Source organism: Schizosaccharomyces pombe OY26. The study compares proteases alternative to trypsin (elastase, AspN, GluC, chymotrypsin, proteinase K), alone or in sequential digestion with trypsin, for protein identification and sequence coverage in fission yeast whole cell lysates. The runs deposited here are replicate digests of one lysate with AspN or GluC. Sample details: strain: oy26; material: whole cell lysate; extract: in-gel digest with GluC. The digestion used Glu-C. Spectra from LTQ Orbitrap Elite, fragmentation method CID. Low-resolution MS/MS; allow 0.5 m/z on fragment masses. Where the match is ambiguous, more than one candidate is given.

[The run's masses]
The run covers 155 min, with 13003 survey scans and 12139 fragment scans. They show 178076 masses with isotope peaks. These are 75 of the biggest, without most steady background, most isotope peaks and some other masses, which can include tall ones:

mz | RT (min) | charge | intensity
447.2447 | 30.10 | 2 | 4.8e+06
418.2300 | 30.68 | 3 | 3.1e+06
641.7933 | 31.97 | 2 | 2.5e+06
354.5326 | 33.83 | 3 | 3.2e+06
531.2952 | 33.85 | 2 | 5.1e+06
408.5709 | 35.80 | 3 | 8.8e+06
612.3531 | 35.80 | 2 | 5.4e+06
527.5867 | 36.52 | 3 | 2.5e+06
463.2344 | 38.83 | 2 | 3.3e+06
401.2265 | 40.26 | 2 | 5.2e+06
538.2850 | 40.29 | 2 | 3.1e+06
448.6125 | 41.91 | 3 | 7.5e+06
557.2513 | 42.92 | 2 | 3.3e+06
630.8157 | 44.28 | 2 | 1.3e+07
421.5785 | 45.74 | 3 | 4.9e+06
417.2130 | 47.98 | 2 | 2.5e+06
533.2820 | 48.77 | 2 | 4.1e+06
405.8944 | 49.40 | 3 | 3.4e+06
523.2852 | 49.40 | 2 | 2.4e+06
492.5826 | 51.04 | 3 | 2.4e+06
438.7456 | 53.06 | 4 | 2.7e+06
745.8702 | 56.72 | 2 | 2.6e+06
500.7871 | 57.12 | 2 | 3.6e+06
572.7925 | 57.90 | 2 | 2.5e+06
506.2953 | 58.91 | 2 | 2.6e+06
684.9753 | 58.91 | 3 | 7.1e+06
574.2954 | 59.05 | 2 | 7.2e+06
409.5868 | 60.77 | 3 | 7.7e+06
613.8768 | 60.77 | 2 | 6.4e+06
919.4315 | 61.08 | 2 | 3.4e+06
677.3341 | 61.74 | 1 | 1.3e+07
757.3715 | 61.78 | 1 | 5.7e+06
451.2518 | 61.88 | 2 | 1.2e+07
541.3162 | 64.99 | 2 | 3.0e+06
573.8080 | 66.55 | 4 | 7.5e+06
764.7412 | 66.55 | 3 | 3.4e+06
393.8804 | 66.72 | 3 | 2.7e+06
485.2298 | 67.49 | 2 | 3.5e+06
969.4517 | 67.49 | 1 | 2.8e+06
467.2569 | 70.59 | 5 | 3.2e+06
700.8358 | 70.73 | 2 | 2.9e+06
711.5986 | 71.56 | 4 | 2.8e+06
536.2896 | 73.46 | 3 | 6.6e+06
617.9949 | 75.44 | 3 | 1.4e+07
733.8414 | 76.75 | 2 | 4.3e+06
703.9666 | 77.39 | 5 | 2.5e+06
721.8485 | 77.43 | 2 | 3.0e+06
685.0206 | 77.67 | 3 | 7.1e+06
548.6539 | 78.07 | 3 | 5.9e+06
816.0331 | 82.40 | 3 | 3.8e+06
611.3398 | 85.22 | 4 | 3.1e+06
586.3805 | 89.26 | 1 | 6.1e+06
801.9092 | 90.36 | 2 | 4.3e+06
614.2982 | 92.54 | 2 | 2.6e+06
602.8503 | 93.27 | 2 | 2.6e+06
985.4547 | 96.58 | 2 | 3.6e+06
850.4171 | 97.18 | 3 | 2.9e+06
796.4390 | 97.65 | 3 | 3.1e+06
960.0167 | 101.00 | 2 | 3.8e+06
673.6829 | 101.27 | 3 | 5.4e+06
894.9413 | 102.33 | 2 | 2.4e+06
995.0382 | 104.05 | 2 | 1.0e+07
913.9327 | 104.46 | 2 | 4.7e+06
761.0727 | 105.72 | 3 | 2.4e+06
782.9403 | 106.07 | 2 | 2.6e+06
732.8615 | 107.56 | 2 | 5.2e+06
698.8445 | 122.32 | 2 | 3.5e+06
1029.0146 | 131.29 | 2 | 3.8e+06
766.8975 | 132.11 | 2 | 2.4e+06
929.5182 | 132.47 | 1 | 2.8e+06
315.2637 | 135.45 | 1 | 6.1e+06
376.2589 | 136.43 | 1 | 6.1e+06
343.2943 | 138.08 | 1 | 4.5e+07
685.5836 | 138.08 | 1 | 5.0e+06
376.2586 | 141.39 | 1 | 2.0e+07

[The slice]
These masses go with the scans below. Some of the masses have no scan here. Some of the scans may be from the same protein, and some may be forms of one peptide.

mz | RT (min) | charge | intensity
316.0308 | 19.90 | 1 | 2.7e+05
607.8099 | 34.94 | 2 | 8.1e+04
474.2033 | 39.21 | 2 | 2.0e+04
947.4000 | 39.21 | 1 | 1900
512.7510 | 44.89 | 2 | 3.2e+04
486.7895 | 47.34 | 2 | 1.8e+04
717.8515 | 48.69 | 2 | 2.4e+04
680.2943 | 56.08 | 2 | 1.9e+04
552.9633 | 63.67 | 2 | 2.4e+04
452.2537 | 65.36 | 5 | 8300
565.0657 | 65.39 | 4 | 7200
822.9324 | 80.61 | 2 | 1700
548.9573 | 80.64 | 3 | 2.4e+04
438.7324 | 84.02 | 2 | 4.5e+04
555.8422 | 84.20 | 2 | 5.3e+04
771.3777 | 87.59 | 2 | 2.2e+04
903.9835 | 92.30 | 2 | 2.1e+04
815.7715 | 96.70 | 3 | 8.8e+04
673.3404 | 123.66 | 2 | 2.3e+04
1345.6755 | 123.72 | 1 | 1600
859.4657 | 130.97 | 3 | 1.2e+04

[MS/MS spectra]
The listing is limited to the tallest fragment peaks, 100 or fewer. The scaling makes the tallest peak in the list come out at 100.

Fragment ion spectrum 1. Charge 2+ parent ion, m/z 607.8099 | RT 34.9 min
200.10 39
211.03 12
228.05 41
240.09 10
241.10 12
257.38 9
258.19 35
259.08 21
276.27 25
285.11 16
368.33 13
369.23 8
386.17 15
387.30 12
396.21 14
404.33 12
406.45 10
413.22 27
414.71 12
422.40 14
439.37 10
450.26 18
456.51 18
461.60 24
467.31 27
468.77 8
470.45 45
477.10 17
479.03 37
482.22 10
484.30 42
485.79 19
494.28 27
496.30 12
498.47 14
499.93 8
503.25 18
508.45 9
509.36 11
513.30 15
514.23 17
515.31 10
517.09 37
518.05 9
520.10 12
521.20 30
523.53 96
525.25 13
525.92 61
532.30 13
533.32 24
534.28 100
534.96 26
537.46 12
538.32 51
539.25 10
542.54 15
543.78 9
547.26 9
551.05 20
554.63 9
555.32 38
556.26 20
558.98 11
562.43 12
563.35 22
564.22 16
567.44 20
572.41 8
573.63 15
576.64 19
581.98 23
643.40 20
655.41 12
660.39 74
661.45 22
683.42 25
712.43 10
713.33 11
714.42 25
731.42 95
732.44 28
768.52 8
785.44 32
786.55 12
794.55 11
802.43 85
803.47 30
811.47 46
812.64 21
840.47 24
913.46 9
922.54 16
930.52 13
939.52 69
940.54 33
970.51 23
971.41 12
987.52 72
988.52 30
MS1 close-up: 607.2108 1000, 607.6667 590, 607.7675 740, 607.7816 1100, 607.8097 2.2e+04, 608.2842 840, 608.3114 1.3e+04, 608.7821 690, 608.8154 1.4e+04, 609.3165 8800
Peak identities:
ion	m/z
y2	276.27
y3	404.33
y4	532.30
y5	660.39
y6	731.42
y7	802.43
y8	930.52
y9	987.52
b2	228.05
b3	285.11
b4	413.22
b5	484.30
b6	555.32
b7	683.42
b8	811.47
b9	939.52
b9++	470.45
b10++	534.28
y3-H2O	386.17
y4-H2O	514.23
y8-NH3	913.46
y9-NH3	970.51
b4-NH3	396.21
b6-NH3	538.32
b9-NH3	922.54
a2	200.10
b6-NH3 isotope	539.25
y5 isotope	661.45
y6 isotope	732.44
y7 isotope	803.47
b8 isotope	812.64
b9 isotope	940.54
y9-NH3 isotope	971.41
y9 isotope	988.52
Top hit: NLGQAAKQQQE (very strong)

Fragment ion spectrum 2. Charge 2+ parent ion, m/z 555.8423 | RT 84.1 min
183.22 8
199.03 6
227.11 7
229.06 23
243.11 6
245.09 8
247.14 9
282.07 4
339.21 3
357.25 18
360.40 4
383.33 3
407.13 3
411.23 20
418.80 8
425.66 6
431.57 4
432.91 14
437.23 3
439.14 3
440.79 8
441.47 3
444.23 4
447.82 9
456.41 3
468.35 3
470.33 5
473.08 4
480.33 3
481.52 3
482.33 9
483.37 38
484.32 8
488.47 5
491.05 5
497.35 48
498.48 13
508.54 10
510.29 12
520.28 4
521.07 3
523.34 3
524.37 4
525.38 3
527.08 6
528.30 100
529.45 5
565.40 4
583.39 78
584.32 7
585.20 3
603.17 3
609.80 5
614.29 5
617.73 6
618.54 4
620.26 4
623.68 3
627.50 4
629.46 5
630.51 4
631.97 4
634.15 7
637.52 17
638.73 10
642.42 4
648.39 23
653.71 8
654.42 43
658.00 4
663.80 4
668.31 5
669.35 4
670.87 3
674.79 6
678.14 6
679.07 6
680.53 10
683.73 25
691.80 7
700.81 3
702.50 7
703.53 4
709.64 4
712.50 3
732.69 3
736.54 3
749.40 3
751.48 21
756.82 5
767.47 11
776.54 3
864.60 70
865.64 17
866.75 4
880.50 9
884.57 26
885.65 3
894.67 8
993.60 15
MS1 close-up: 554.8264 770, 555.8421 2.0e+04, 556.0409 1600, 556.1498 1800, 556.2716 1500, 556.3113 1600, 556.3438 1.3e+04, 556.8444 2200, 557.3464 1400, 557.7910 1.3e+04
Peak identities:
ion	m/z
y2	247.14
y5	528.30
y8	884.57
b2	227.11
b4	484.32
b5	583.39
b6	680.53
b7	751.48
b8	864.60
b8++	432.91
b9	993.60
b9++	497.35
y2-H2O	229.06
y5-H2O	510.29
b5-H2O	565.40
a4	456.41
y5 isotope	529.45
b5 isotope	584.32
b8 isotope	865.64
y8 isotope	885.65
Top hit: IIKEVPALEV (very strong)

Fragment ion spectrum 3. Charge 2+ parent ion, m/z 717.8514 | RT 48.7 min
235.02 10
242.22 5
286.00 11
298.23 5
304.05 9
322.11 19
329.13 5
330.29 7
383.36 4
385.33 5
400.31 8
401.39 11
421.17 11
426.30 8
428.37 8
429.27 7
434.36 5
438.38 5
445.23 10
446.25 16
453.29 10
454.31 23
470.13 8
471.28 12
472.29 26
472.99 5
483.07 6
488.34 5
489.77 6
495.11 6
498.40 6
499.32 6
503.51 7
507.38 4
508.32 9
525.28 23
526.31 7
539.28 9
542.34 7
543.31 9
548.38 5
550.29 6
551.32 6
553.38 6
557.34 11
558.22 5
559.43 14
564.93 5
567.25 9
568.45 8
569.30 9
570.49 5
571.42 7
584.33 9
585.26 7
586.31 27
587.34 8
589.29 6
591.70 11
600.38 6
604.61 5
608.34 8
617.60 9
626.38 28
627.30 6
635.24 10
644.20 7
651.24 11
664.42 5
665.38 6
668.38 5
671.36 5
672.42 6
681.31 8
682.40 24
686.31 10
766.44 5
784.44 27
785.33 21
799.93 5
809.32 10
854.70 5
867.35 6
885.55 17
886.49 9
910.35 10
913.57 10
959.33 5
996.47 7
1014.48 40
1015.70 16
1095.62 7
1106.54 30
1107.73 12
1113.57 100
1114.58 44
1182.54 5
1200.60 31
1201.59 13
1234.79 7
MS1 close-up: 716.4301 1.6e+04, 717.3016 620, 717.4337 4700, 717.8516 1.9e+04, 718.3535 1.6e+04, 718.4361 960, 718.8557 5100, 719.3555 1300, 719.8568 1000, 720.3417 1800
Peak identities:
ion	m/z
y2	235.02
y3	322.11
y4	421.17
y5	550.29
y6	651.24
y8	809.32
y9	910.35
y11	1106.54
y13++	682.40
b3	329.13
b4	426.30
b5	525.28
b6	626.38
b8	784.44
b9	885.55
b10	1014.48
b11	1113.57
b11++	557.34
b12	1200.60
b5-H2O	507.38
b5-NH3	508.32
b6-H2O	608.34
b8-H2O	766.44
b9-H2O	867.35
b10-H2O	996.47
b11-H2O	1095.62
b12-H2O	1182.54
b5 isotope	526.31
b6 isotope	627.30
b9 isotope	886.49
y11 isotope	1107.73
b11 isotope	1114.58
b12 isotope	1201.59
Top hit: AEKPVTSATEVSSE (very strong)

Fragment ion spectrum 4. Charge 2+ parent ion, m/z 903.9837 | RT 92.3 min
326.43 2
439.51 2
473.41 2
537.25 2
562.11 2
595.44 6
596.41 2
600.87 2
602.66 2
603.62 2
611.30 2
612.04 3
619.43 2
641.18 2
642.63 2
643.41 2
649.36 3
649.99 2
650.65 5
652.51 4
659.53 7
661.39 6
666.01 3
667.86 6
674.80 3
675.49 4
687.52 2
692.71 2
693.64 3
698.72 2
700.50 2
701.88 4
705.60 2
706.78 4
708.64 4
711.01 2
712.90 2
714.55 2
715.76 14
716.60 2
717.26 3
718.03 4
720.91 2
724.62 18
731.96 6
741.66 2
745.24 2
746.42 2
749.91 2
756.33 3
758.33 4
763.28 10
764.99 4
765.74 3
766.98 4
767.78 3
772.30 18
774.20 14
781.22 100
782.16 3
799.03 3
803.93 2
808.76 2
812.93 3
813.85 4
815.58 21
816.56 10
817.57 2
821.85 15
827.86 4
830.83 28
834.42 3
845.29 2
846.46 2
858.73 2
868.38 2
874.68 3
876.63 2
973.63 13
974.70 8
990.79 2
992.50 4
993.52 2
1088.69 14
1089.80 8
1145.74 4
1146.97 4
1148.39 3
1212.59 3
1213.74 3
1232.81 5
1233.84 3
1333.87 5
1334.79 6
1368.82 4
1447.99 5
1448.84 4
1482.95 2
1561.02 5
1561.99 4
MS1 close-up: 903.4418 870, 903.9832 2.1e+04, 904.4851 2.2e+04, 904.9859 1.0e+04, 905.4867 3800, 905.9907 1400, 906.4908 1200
Peak identities:
ion	m/z
y8	834.42
y10	992.50
y12	1212.59
y13	1368.82
b4	439.51
b5	595.44
b6	652.51
b7	815.58
b9	973.63
b10	1088.69
b11	1145.74
b12	1232.81
b13	1333.87
b14	1447.99
b14++	724.62
b15	1561.02
b15++	781.22
b16++	830.83
a8	874.68
b5 isotope	596.41
b7 isotope	816.56
b9 isotope	974.70
y10 isotope	993.52
b10 isotope	1089.80
y12 isotope	1213.74
b12 isotope	1233.84
b14 isotope	1448.84
b15 isotope	1561.99
Top hit: VLLIRGYSADGSTNLVE (very strong)

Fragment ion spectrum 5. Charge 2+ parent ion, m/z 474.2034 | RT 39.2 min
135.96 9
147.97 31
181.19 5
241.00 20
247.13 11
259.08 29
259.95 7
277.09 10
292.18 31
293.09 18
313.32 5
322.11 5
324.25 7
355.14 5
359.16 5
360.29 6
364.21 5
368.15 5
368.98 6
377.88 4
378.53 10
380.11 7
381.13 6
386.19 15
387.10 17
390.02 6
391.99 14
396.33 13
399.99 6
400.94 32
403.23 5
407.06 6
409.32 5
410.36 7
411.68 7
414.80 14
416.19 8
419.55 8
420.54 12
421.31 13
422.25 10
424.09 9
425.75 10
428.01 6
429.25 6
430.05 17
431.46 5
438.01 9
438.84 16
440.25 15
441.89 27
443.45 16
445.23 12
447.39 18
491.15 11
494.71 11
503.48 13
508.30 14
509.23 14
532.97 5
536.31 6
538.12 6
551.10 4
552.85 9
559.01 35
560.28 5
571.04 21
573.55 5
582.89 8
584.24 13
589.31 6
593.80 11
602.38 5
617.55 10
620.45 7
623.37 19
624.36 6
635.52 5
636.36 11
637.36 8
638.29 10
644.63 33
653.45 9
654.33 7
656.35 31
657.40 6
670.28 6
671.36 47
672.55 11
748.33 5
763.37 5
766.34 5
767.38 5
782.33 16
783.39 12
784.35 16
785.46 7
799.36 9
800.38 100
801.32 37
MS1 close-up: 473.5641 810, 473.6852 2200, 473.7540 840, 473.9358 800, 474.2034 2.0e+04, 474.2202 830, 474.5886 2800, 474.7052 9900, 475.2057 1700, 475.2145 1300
Peak identities:
ion	m/z
y1	147.97
y2	277.09
y3	440.25
y5	656.35
y6	784.35
b2	292.18
b3	421.31
b4	508.30
b5	671.36
b6	800.38
b6++	400.94
y2-H2O	259.08
y4-H2O	509.23
y5-H2O	638.29
y6-H2O	766.34
y6-NH3	767.38
b3-H2O	403.23
b6-H2O	782.33
y5 isotope	657.40
b5 isotope	672.55
y6 isotope	785.46
b6 isotope	801.32
Top hit: YKESYEE (very strong)

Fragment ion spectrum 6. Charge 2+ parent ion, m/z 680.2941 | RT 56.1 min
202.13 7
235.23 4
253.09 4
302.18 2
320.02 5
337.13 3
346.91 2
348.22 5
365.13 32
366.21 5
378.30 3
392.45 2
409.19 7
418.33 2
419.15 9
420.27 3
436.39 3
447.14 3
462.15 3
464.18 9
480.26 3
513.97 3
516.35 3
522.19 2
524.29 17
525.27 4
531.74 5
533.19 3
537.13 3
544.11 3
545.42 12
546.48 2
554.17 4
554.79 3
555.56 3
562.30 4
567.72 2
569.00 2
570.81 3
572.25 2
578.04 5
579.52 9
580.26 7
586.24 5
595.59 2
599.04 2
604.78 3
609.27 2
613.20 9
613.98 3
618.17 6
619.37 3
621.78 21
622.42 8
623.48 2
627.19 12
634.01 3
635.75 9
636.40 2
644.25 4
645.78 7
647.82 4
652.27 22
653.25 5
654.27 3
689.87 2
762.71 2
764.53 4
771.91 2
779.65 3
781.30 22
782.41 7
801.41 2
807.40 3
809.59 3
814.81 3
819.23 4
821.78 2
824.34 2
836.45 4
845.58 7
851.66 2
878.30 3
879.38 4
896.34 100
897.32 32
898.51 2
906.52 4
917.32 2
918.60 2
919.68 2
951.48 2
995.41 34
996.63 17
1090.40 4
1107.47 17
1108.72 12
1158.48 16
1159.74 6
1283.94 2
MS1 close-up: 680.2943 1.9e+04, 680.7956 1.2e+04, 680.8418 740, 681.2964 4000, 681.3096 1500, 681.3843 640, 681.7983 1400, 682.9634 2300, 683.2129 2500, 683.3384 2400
Peak identities:
ion	m/z
y2	253.09
y3	409.19
y4	524.29
y5	652.27
y6	781.30
y7	896.34
y8	995.41
y9	1158.48
b2	202.13
b3	365.13
b4	464.18
b7	836.45
b9	1107.47
b10++	635.75
y7-H2O	878.30
y7-NH3	879.38
b4-NH3	447.14
b7-NH3	819.23
b9-NH3	1090.40
a3	337.13
b3 isotope	366.21
y4 isotope	525.27
y5 isotope	653.25
y6 isotope	782.41
y7 isotope	897.32
Top hit: SNYVDEQDRYA (very strong)

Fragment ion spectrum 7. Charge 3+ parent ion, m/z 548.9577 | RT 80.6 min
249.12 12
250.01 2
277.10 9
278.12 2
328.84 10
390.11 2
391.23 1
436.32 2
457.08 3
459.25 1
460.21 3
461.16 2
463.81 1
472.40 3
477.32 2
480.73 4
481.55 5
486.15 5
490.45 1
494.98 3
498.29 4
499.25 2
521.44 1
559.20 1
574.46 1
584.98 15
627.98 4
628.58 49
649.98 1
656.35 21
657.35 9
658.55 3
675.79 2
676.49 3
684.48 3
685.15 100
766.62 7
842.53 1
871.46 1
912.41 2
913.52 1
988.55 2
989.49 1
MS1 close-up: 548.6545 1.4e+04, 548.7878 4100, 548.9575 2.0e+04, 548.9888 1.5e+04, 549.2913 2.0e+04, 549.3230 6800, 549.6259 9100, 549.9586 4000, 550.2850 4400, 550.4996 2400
Peak identities:
ion	m/z
y4	498.29
y7	912.41
y10++	584.98
y11++	628.58
y12++	685.15
y13++	766.62
b2	277.10
y12-H2O++	675.79
a2	249.12
y4 isotope	499.25
y7 isotope	913.52
Top hit: LYLSGAKPWMPRPE (strong)

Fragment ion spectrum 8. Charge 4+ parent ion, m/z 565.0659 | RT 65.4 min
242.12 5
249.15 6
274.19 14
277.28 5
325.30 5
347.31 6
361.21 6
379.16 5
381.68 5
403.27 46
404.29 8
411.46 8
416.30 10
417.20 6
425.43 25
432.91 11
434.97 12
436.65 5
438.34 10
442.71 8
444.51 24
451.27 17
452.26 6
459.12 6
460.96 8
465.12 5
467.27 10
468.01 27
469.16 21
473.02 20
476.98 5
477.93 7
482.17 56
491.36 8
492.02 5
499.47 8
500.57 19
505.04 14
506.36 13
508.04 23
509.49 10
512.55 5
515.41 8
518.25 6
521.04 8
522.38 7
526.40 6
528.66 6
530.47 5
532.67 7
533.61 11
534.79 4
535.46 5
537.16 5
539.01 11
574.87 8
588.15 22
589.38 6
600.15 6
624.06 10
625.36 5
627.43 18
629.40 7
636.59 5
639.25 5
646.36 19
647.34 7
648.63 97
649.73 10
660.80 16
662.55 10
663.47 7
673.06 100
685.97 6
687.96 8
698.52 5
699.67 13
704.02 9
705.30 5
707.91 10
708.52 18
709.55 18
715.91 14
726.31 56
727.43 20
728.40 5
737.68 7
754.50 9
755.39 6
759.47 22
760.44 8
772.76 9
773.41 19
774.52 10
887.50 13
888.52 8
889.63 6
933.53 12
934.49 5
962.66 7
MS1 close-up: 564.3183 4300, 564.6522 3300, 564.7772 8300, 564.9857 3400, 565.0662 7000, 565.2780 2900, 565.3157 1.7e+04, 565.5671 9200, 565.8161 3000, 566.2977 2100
Peak identities:
ion	m/z
y4	518.25
y5	646.36
y6	759.47
y7	887.50
y7++	444.51
y11++	648.63
y11+++	432.91
y17+++	673.06
b2	242.12
b3	379.16
b7++	425.43
b8	962.66
b8++	482.17
b10++	588.15
y5 isotope	647.34
y6 isotope	760.44
y7 isotope	888.52
Top hit: LQHLRNSLPDPVKIQRVDE (very strong)

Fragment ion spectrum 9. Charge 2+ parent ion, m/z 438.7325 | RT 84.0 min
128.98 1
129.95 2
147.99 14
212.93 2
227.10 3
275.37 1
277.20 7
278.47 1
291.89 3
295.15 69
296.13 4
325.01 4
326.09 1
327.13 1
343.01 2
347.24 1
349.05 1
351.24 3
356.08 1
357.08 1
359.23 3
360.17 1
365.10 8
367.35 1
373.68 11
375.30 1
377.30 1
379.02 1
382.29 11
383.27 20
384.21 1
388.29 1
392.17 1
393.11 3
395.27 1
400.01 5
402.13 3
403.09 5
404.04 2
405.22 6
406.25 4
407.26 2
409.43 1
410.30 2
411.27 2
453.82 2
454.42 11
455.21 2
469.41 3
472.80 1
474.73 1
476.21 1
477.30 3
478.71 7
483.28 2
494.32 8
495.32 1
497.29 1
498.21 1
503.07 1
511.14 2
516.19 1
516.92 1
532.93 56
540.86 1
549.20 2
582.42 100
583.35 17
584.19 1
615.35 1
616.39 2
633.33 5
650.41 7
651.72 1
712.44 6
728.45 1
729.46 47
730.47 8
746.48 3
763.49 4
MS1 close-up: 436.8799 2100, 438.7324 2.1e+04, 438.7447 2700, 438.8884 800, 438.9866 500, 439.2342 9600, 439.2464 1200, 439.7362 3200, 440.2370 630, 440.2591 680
Peak identities:
ion	m/z
y1	147.99
y2	295.15
y4	494.32
y5	650.41
y6	763.49
y6++	382.29
b2	227.10
b3	383.27
b4	454.42
b5	582.42
b6	729.46
y2-H2O	277.20
y3-H2O	405.22
y4-NH3	477.30
y5-NH3	633.33
y6-NH3	746.48
b6-NH3	712.44
b3 isotope	384.21
y4 isotope	495.32
b5 isotope	583.35
b6 isotope	730.47
Top hit: [Acetyl]-ALRAQFE (very strong)

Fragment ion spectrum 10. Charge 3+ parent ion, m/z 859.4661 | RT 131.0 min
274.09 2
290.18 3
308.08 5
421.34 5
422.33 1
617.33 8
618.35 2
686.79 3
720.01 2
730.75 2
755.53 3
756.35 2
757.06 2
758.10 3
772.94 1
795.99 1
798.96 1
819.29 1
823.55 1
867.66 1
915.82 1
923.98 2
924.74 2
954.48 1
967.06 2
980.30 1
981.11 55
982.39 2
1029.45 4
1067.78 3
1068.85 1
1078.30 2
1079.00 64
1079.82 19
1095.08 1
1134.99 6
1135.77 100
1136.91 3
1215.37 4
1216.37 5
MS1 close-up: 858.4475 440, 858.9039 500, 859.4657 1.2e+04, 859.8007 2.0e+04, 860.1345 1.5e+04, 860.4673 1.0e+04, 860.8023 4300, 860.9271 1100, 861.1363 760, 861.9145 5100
Peak identities:
ion	m/z
y2	308.08
y3	421.34
y5	617.33
y6	730.75
b18++	923.98
b20++	1029.45
b20+++	686.79
b21++	1079.00
b23++	1215.37
y2-H2O	290.18
y3 isotope	422.33
y5 isotope	618.35
Top hit: KGLVILAGDISPMDVISHIPVLC[Carbamidomethyl]E (strong)

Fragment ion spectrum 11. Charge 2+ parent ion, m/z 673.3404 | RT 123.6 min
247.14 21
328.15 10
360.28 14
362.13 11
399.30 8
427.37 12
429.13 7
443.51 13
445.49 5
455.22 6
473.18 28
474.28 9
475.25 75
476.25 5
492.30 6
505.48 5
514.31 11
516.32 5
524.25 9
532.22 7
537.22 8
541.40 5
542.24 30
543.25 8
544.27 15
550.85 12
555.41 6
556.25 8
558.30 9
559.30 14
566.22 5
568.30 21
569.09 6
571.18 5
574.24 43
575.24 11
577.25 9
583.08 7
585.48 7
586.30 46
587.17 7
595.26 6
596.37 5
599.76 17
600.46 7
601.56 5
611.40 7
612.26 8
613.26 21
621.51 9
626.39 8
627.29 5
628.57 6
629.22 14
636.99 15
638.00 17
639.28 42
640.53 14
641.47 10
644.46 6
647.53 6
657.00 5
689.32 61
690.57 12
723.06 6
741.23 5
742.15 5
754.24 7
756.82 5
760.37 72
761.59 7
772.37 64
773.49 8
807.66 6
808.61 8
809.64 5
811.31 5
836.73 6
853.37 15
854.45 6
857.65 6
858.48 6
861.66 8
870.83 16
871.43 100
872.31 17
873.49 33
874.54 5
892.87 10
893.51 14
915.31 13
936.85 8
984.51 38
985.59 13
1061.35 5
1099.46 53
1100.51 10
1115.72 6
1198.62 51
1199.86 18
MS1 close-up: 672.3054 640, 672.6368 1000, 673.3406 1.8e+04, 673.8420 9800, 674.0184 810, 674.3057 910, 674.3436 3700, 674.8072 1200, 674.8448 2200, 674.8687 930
Peak identities:
ion	m/z
y2	247.14
y3	362.13
y4	475.25
y5	574.24
y6	689.32
y7	760.37
y8	873.49
y10	1115.72
b3	360.28
b4	473.18
b5	586.30
b7	772.37
b8	871.43
b9	984.51
b10	1099.46
b11	1198.62
y5-H2O	556.25
b4-H2O	455.22
b5-H2O	568.30
b6-H2O	639.28
b8-H2O	853.37
a5	558.30
b4 isotope	474.28
y4 isotope	476.25
y5 isotope	575.24
b5 isotope	587.17
b7 isotope	773.49
b8-H2O isotope	854.45
b8 isotope	872.31
y8 isotope	874.54
b9 isotope	985.59
b10 isotope	1100.51
Top hit: TEEIIADVLDVE (very strong)

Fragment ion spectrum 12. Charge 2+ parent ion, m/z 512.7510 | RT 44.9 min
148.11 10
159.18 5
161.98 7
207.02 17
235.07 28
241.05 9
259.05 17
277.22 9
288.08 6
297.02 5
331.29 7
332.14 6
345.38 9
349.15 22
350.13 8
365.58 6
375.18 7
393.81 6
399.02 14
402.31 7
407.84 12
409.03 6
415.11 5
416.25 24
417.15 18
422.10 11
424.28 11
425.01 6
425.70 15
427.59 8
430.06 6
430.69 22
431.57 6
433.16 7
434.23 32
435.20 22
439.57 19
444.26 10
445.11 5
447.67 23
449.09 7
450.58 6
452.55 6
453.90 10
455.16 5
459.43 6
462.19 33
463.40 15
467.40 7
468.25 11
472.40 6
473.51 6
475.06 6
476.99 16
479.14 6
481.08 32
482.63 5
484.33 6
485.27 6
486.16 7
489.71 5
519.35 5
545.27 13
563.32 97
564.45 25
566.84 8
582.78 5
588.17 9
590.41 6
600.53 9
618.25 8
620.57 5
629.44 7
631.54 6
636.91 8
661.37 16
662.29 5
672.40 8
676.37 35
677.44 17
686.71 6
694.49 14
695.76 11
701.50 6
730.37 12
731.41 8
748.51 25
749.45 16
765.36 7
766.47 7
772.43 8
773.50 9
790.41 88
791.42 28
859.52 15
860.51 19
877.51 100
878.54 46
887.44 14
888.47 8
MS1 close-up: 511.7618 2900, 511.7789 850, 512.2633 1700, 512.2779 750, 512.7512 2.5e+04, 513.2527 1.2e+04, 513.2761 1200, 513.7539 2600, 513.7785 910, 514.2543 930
Peak identities:
ion	m/z
y1	148.11
y2	277.22
y4	435.20
y5	563.32
y6	676.37
y7	790.41
b2	235.07
b3	349.15
b4	462.19
b5	590.41
b7	748.51
y5-H2O	545.27
y7-H2O	772.43
b4-H2O	444.26
b7-H2O	730.37
b8-H2O or y8-H2O	859.52
b8-NH3 or y8-NH3	860.51
y8 or b8	877.51
y5 isotope	564.45
b7 isotope	749.45
y7 isotope	791.42
Top hit: FSNIKSAEE (strong)

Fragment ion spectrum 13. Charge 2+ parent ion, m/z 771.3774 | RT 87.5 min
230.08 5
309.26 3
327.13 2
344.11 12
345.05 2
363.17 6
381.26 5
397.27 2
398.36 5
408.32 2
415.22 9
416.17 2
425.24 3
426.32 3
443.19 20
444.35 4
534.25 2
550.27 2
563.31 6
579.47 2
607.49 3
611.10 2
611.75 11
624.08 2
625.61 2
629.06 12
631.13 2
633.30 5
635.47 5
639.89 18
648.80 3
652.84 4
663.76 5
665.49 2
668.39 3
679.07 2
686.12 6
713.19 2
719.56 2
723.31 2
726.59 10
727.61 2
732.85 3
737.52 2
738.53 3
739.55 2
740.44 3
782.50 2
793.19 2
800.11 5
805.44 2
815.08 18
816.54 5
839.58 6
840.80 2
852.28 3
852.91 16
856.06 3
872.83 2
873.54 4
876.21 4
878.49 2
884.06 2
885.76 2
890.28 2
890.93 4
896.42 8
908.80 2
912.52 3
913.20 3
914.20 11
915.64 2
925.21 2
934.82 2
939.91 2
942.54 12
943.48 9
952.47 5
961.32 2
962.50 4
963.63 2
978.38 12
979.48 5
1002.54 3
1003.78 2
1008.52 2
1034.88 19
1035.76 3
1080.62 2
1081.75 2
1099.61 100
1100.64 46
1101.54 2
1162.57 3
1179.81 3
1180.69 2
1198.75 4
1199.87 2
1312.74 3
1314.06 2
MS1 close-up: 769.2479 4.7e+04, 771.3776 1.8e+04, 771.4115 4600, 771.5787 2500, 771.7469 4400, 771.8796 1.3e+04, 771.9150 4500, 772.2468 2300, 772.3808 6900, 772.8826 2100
Peak identities:
ion	m/z
y3	363.17
y5	563.31
y7	839.58
y8	1002.54
y9	1099.61
y10	1198.75
y11	1312.74
b2	230.08
b3	344.11
b4	443.19
b7	816.54
b8	979.48
b3-NH3	327.13
b4-H2O	425.24
b4-NH3	426.32
b8-NH3	962.50
b10-NH3	1162.57
a4	415.22
b8-NH3 isotope	963.63
y9 isotope	1100.64
y10 isotope	1199.87
Top hit: DNNVPYLYTVSKE (very strong)

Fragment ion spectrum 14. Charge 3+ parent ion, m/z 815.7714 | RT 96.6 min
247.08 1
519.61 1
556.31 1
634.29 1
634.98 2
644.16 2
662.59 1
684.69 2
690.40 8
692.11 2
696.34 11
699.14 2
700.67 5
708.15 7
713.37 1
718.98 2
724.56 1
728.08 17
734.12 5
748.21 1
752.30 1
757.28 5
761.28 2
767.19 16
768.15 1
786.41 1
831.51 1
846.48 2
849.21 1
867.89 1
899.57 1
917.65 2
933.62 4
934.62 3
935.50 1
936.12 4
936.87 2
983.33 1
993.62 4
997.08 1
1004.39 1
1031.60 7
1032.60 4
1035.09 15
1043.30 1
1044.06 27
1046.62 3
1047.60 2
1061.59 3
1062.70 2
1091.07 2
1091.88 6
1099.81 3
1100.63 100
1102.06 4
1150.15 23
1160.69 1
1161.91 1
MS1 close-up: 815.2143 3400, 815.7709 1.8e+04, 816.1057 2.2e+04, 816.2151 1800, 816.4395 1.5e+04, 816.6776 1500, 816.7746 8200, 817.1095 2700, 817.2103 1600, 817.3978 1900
Peak identities:
ion	m/z
y8	933.62
y9	1046.62
y13++	708.15
b9	1031.60
b14++	757.28
b19+++	696.34
b21+++	767.19
y13-H2O++	699.14
b12-H2O++	634.98
b20-H2O++	1091.07
b19-H2O+++ or b19-NH3+++	690.40
b20-H2O+++ or b20-NH3+++	728.08
y8 isotope	934.62
b9 isotope	1032.60
y9 isotope	1047.60
Top hit: SIFKLQDAQPSAIISNRDTLVE (strong)

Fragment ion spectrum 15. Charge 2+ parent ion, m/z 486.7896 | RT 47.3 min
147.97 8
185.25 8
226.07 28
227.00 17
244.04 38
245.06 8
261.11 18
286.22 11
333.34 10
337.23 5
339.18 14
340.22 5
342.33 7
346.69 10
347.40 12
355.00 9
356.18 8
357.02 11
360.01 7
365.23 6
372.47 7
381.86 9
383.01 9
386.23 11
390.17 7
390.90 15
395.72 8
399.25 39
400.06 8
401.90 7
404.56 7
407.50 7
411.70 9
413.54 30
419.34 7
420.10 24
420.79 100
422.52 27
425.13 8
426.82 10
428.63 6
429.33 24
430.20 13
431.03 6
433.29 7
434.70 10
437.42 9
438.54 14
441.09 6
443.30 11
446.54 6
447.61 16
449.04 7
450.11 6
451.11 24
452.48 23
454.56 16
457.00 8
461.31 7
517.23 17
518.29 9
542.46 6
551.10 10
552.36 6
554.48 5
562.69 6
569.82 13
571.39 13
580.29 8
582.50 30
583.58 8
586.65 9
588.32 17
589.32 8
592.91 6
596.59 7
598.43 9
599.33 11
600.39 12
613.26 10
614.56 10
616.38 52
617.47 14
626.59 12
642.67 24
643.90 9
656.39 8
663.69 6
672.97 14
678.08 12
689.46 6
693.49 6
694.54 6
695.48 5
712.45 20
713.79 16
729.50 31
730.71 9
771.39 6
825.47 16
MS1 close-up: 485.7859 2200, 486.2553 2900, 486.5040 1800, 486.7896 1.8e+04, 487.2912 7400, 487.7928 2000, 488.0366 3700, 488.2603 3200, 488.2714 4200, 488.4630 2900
Peak identities:
ion	m/z
y1	147.97
y2	261.11
y5	616.38
y6	729.50
y6++	365.23
y7++	429.33
b2	244.04
b5	613.26
b6	712.45
b7	825.47
y5-NH3	599.33
b2-H2O	226.07
b3-H2O	339.18
y5 isotope	617.47
Top hit: DQIKKVLE (moderate) / DKLIEIKN (very weak)

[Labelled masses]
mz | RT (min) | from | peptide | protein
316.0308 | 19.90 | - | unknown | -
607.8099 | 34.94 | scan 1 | NLGQAAKQQQE | ght8
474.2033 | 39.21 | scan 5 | YKESYEE | nhp2
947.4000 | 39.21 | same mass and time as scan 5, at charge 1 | YKESYEE | nhp2
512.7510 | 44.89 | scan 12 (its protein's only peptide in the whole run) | FSNIKSAEE | ssr4 (rests on one peptide)
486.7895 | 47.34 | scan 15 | DQIKKVLE (uncertain) | nas2, if the peptide is right
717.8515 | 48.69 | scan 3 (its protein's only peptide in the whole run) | AEKPVTSATEVSSE | ath1 (rests on one peptide)
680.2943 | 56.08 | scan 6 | SNYVDEQDRYA | ght8
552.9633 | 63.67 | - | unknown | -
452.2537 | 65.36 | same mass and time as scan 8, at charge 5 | LQHLRNSLPDPVKIQRVDE | tif6
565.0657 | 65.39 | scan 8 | LQHLRNSLPDPVKIQRVDE | tif6
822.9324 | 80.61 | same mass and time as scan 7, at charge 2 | LYLSGAKPWMPRPE | ght8
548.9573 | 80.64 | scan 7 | LYLSGAKPWMPRPE | ght8
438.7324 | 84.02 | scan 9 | [Acetyl]-ALRAQFE | tif6
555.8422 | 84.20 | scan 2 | IIKEVPALEV | nhp2
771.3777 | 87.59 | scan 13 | DNNVPYLYTVSKE | nhp2
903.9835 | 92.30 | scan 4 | VLLIRGYSADGSTNLVE | nas2
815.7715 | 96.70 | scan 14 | SIFKLQDAQPSAIISNRDTLVE | tif6
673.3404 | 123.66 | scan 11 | TEEIIADVLDVE | tif6
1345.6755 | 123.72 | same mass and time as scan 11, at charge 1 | TEEIIADVLDVE | tif6
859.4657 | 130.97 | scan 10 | KGLVILAGDISPMDVISHIPVLC[Carbamidomethyl]E | nhp2

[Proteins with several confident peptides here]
- Scans 1, 6 and 7: 3 peptides of Probable high-affinity hexose transporter ght8, mitochondrial (ght8, Q9P3U7). These scans cover residues 466-490 and 537-547 of its 547 residues.
- Scans 2, 5, 10 and 13: 4 peptides of H/ACA ribonucleoprotein complex subunit nhp2 (nhp2, Q9P7H0). These scans cover residues 70-106 and 138-154 of its 154 residues.
- Scans 8, 9, 11 and 14: 4 peptides of Eukaryotic translation initiation factor 6 (tif6, O94476). These scans cover residues 2-8, 81-99, 125-136 and 220-241 of its 244 residues.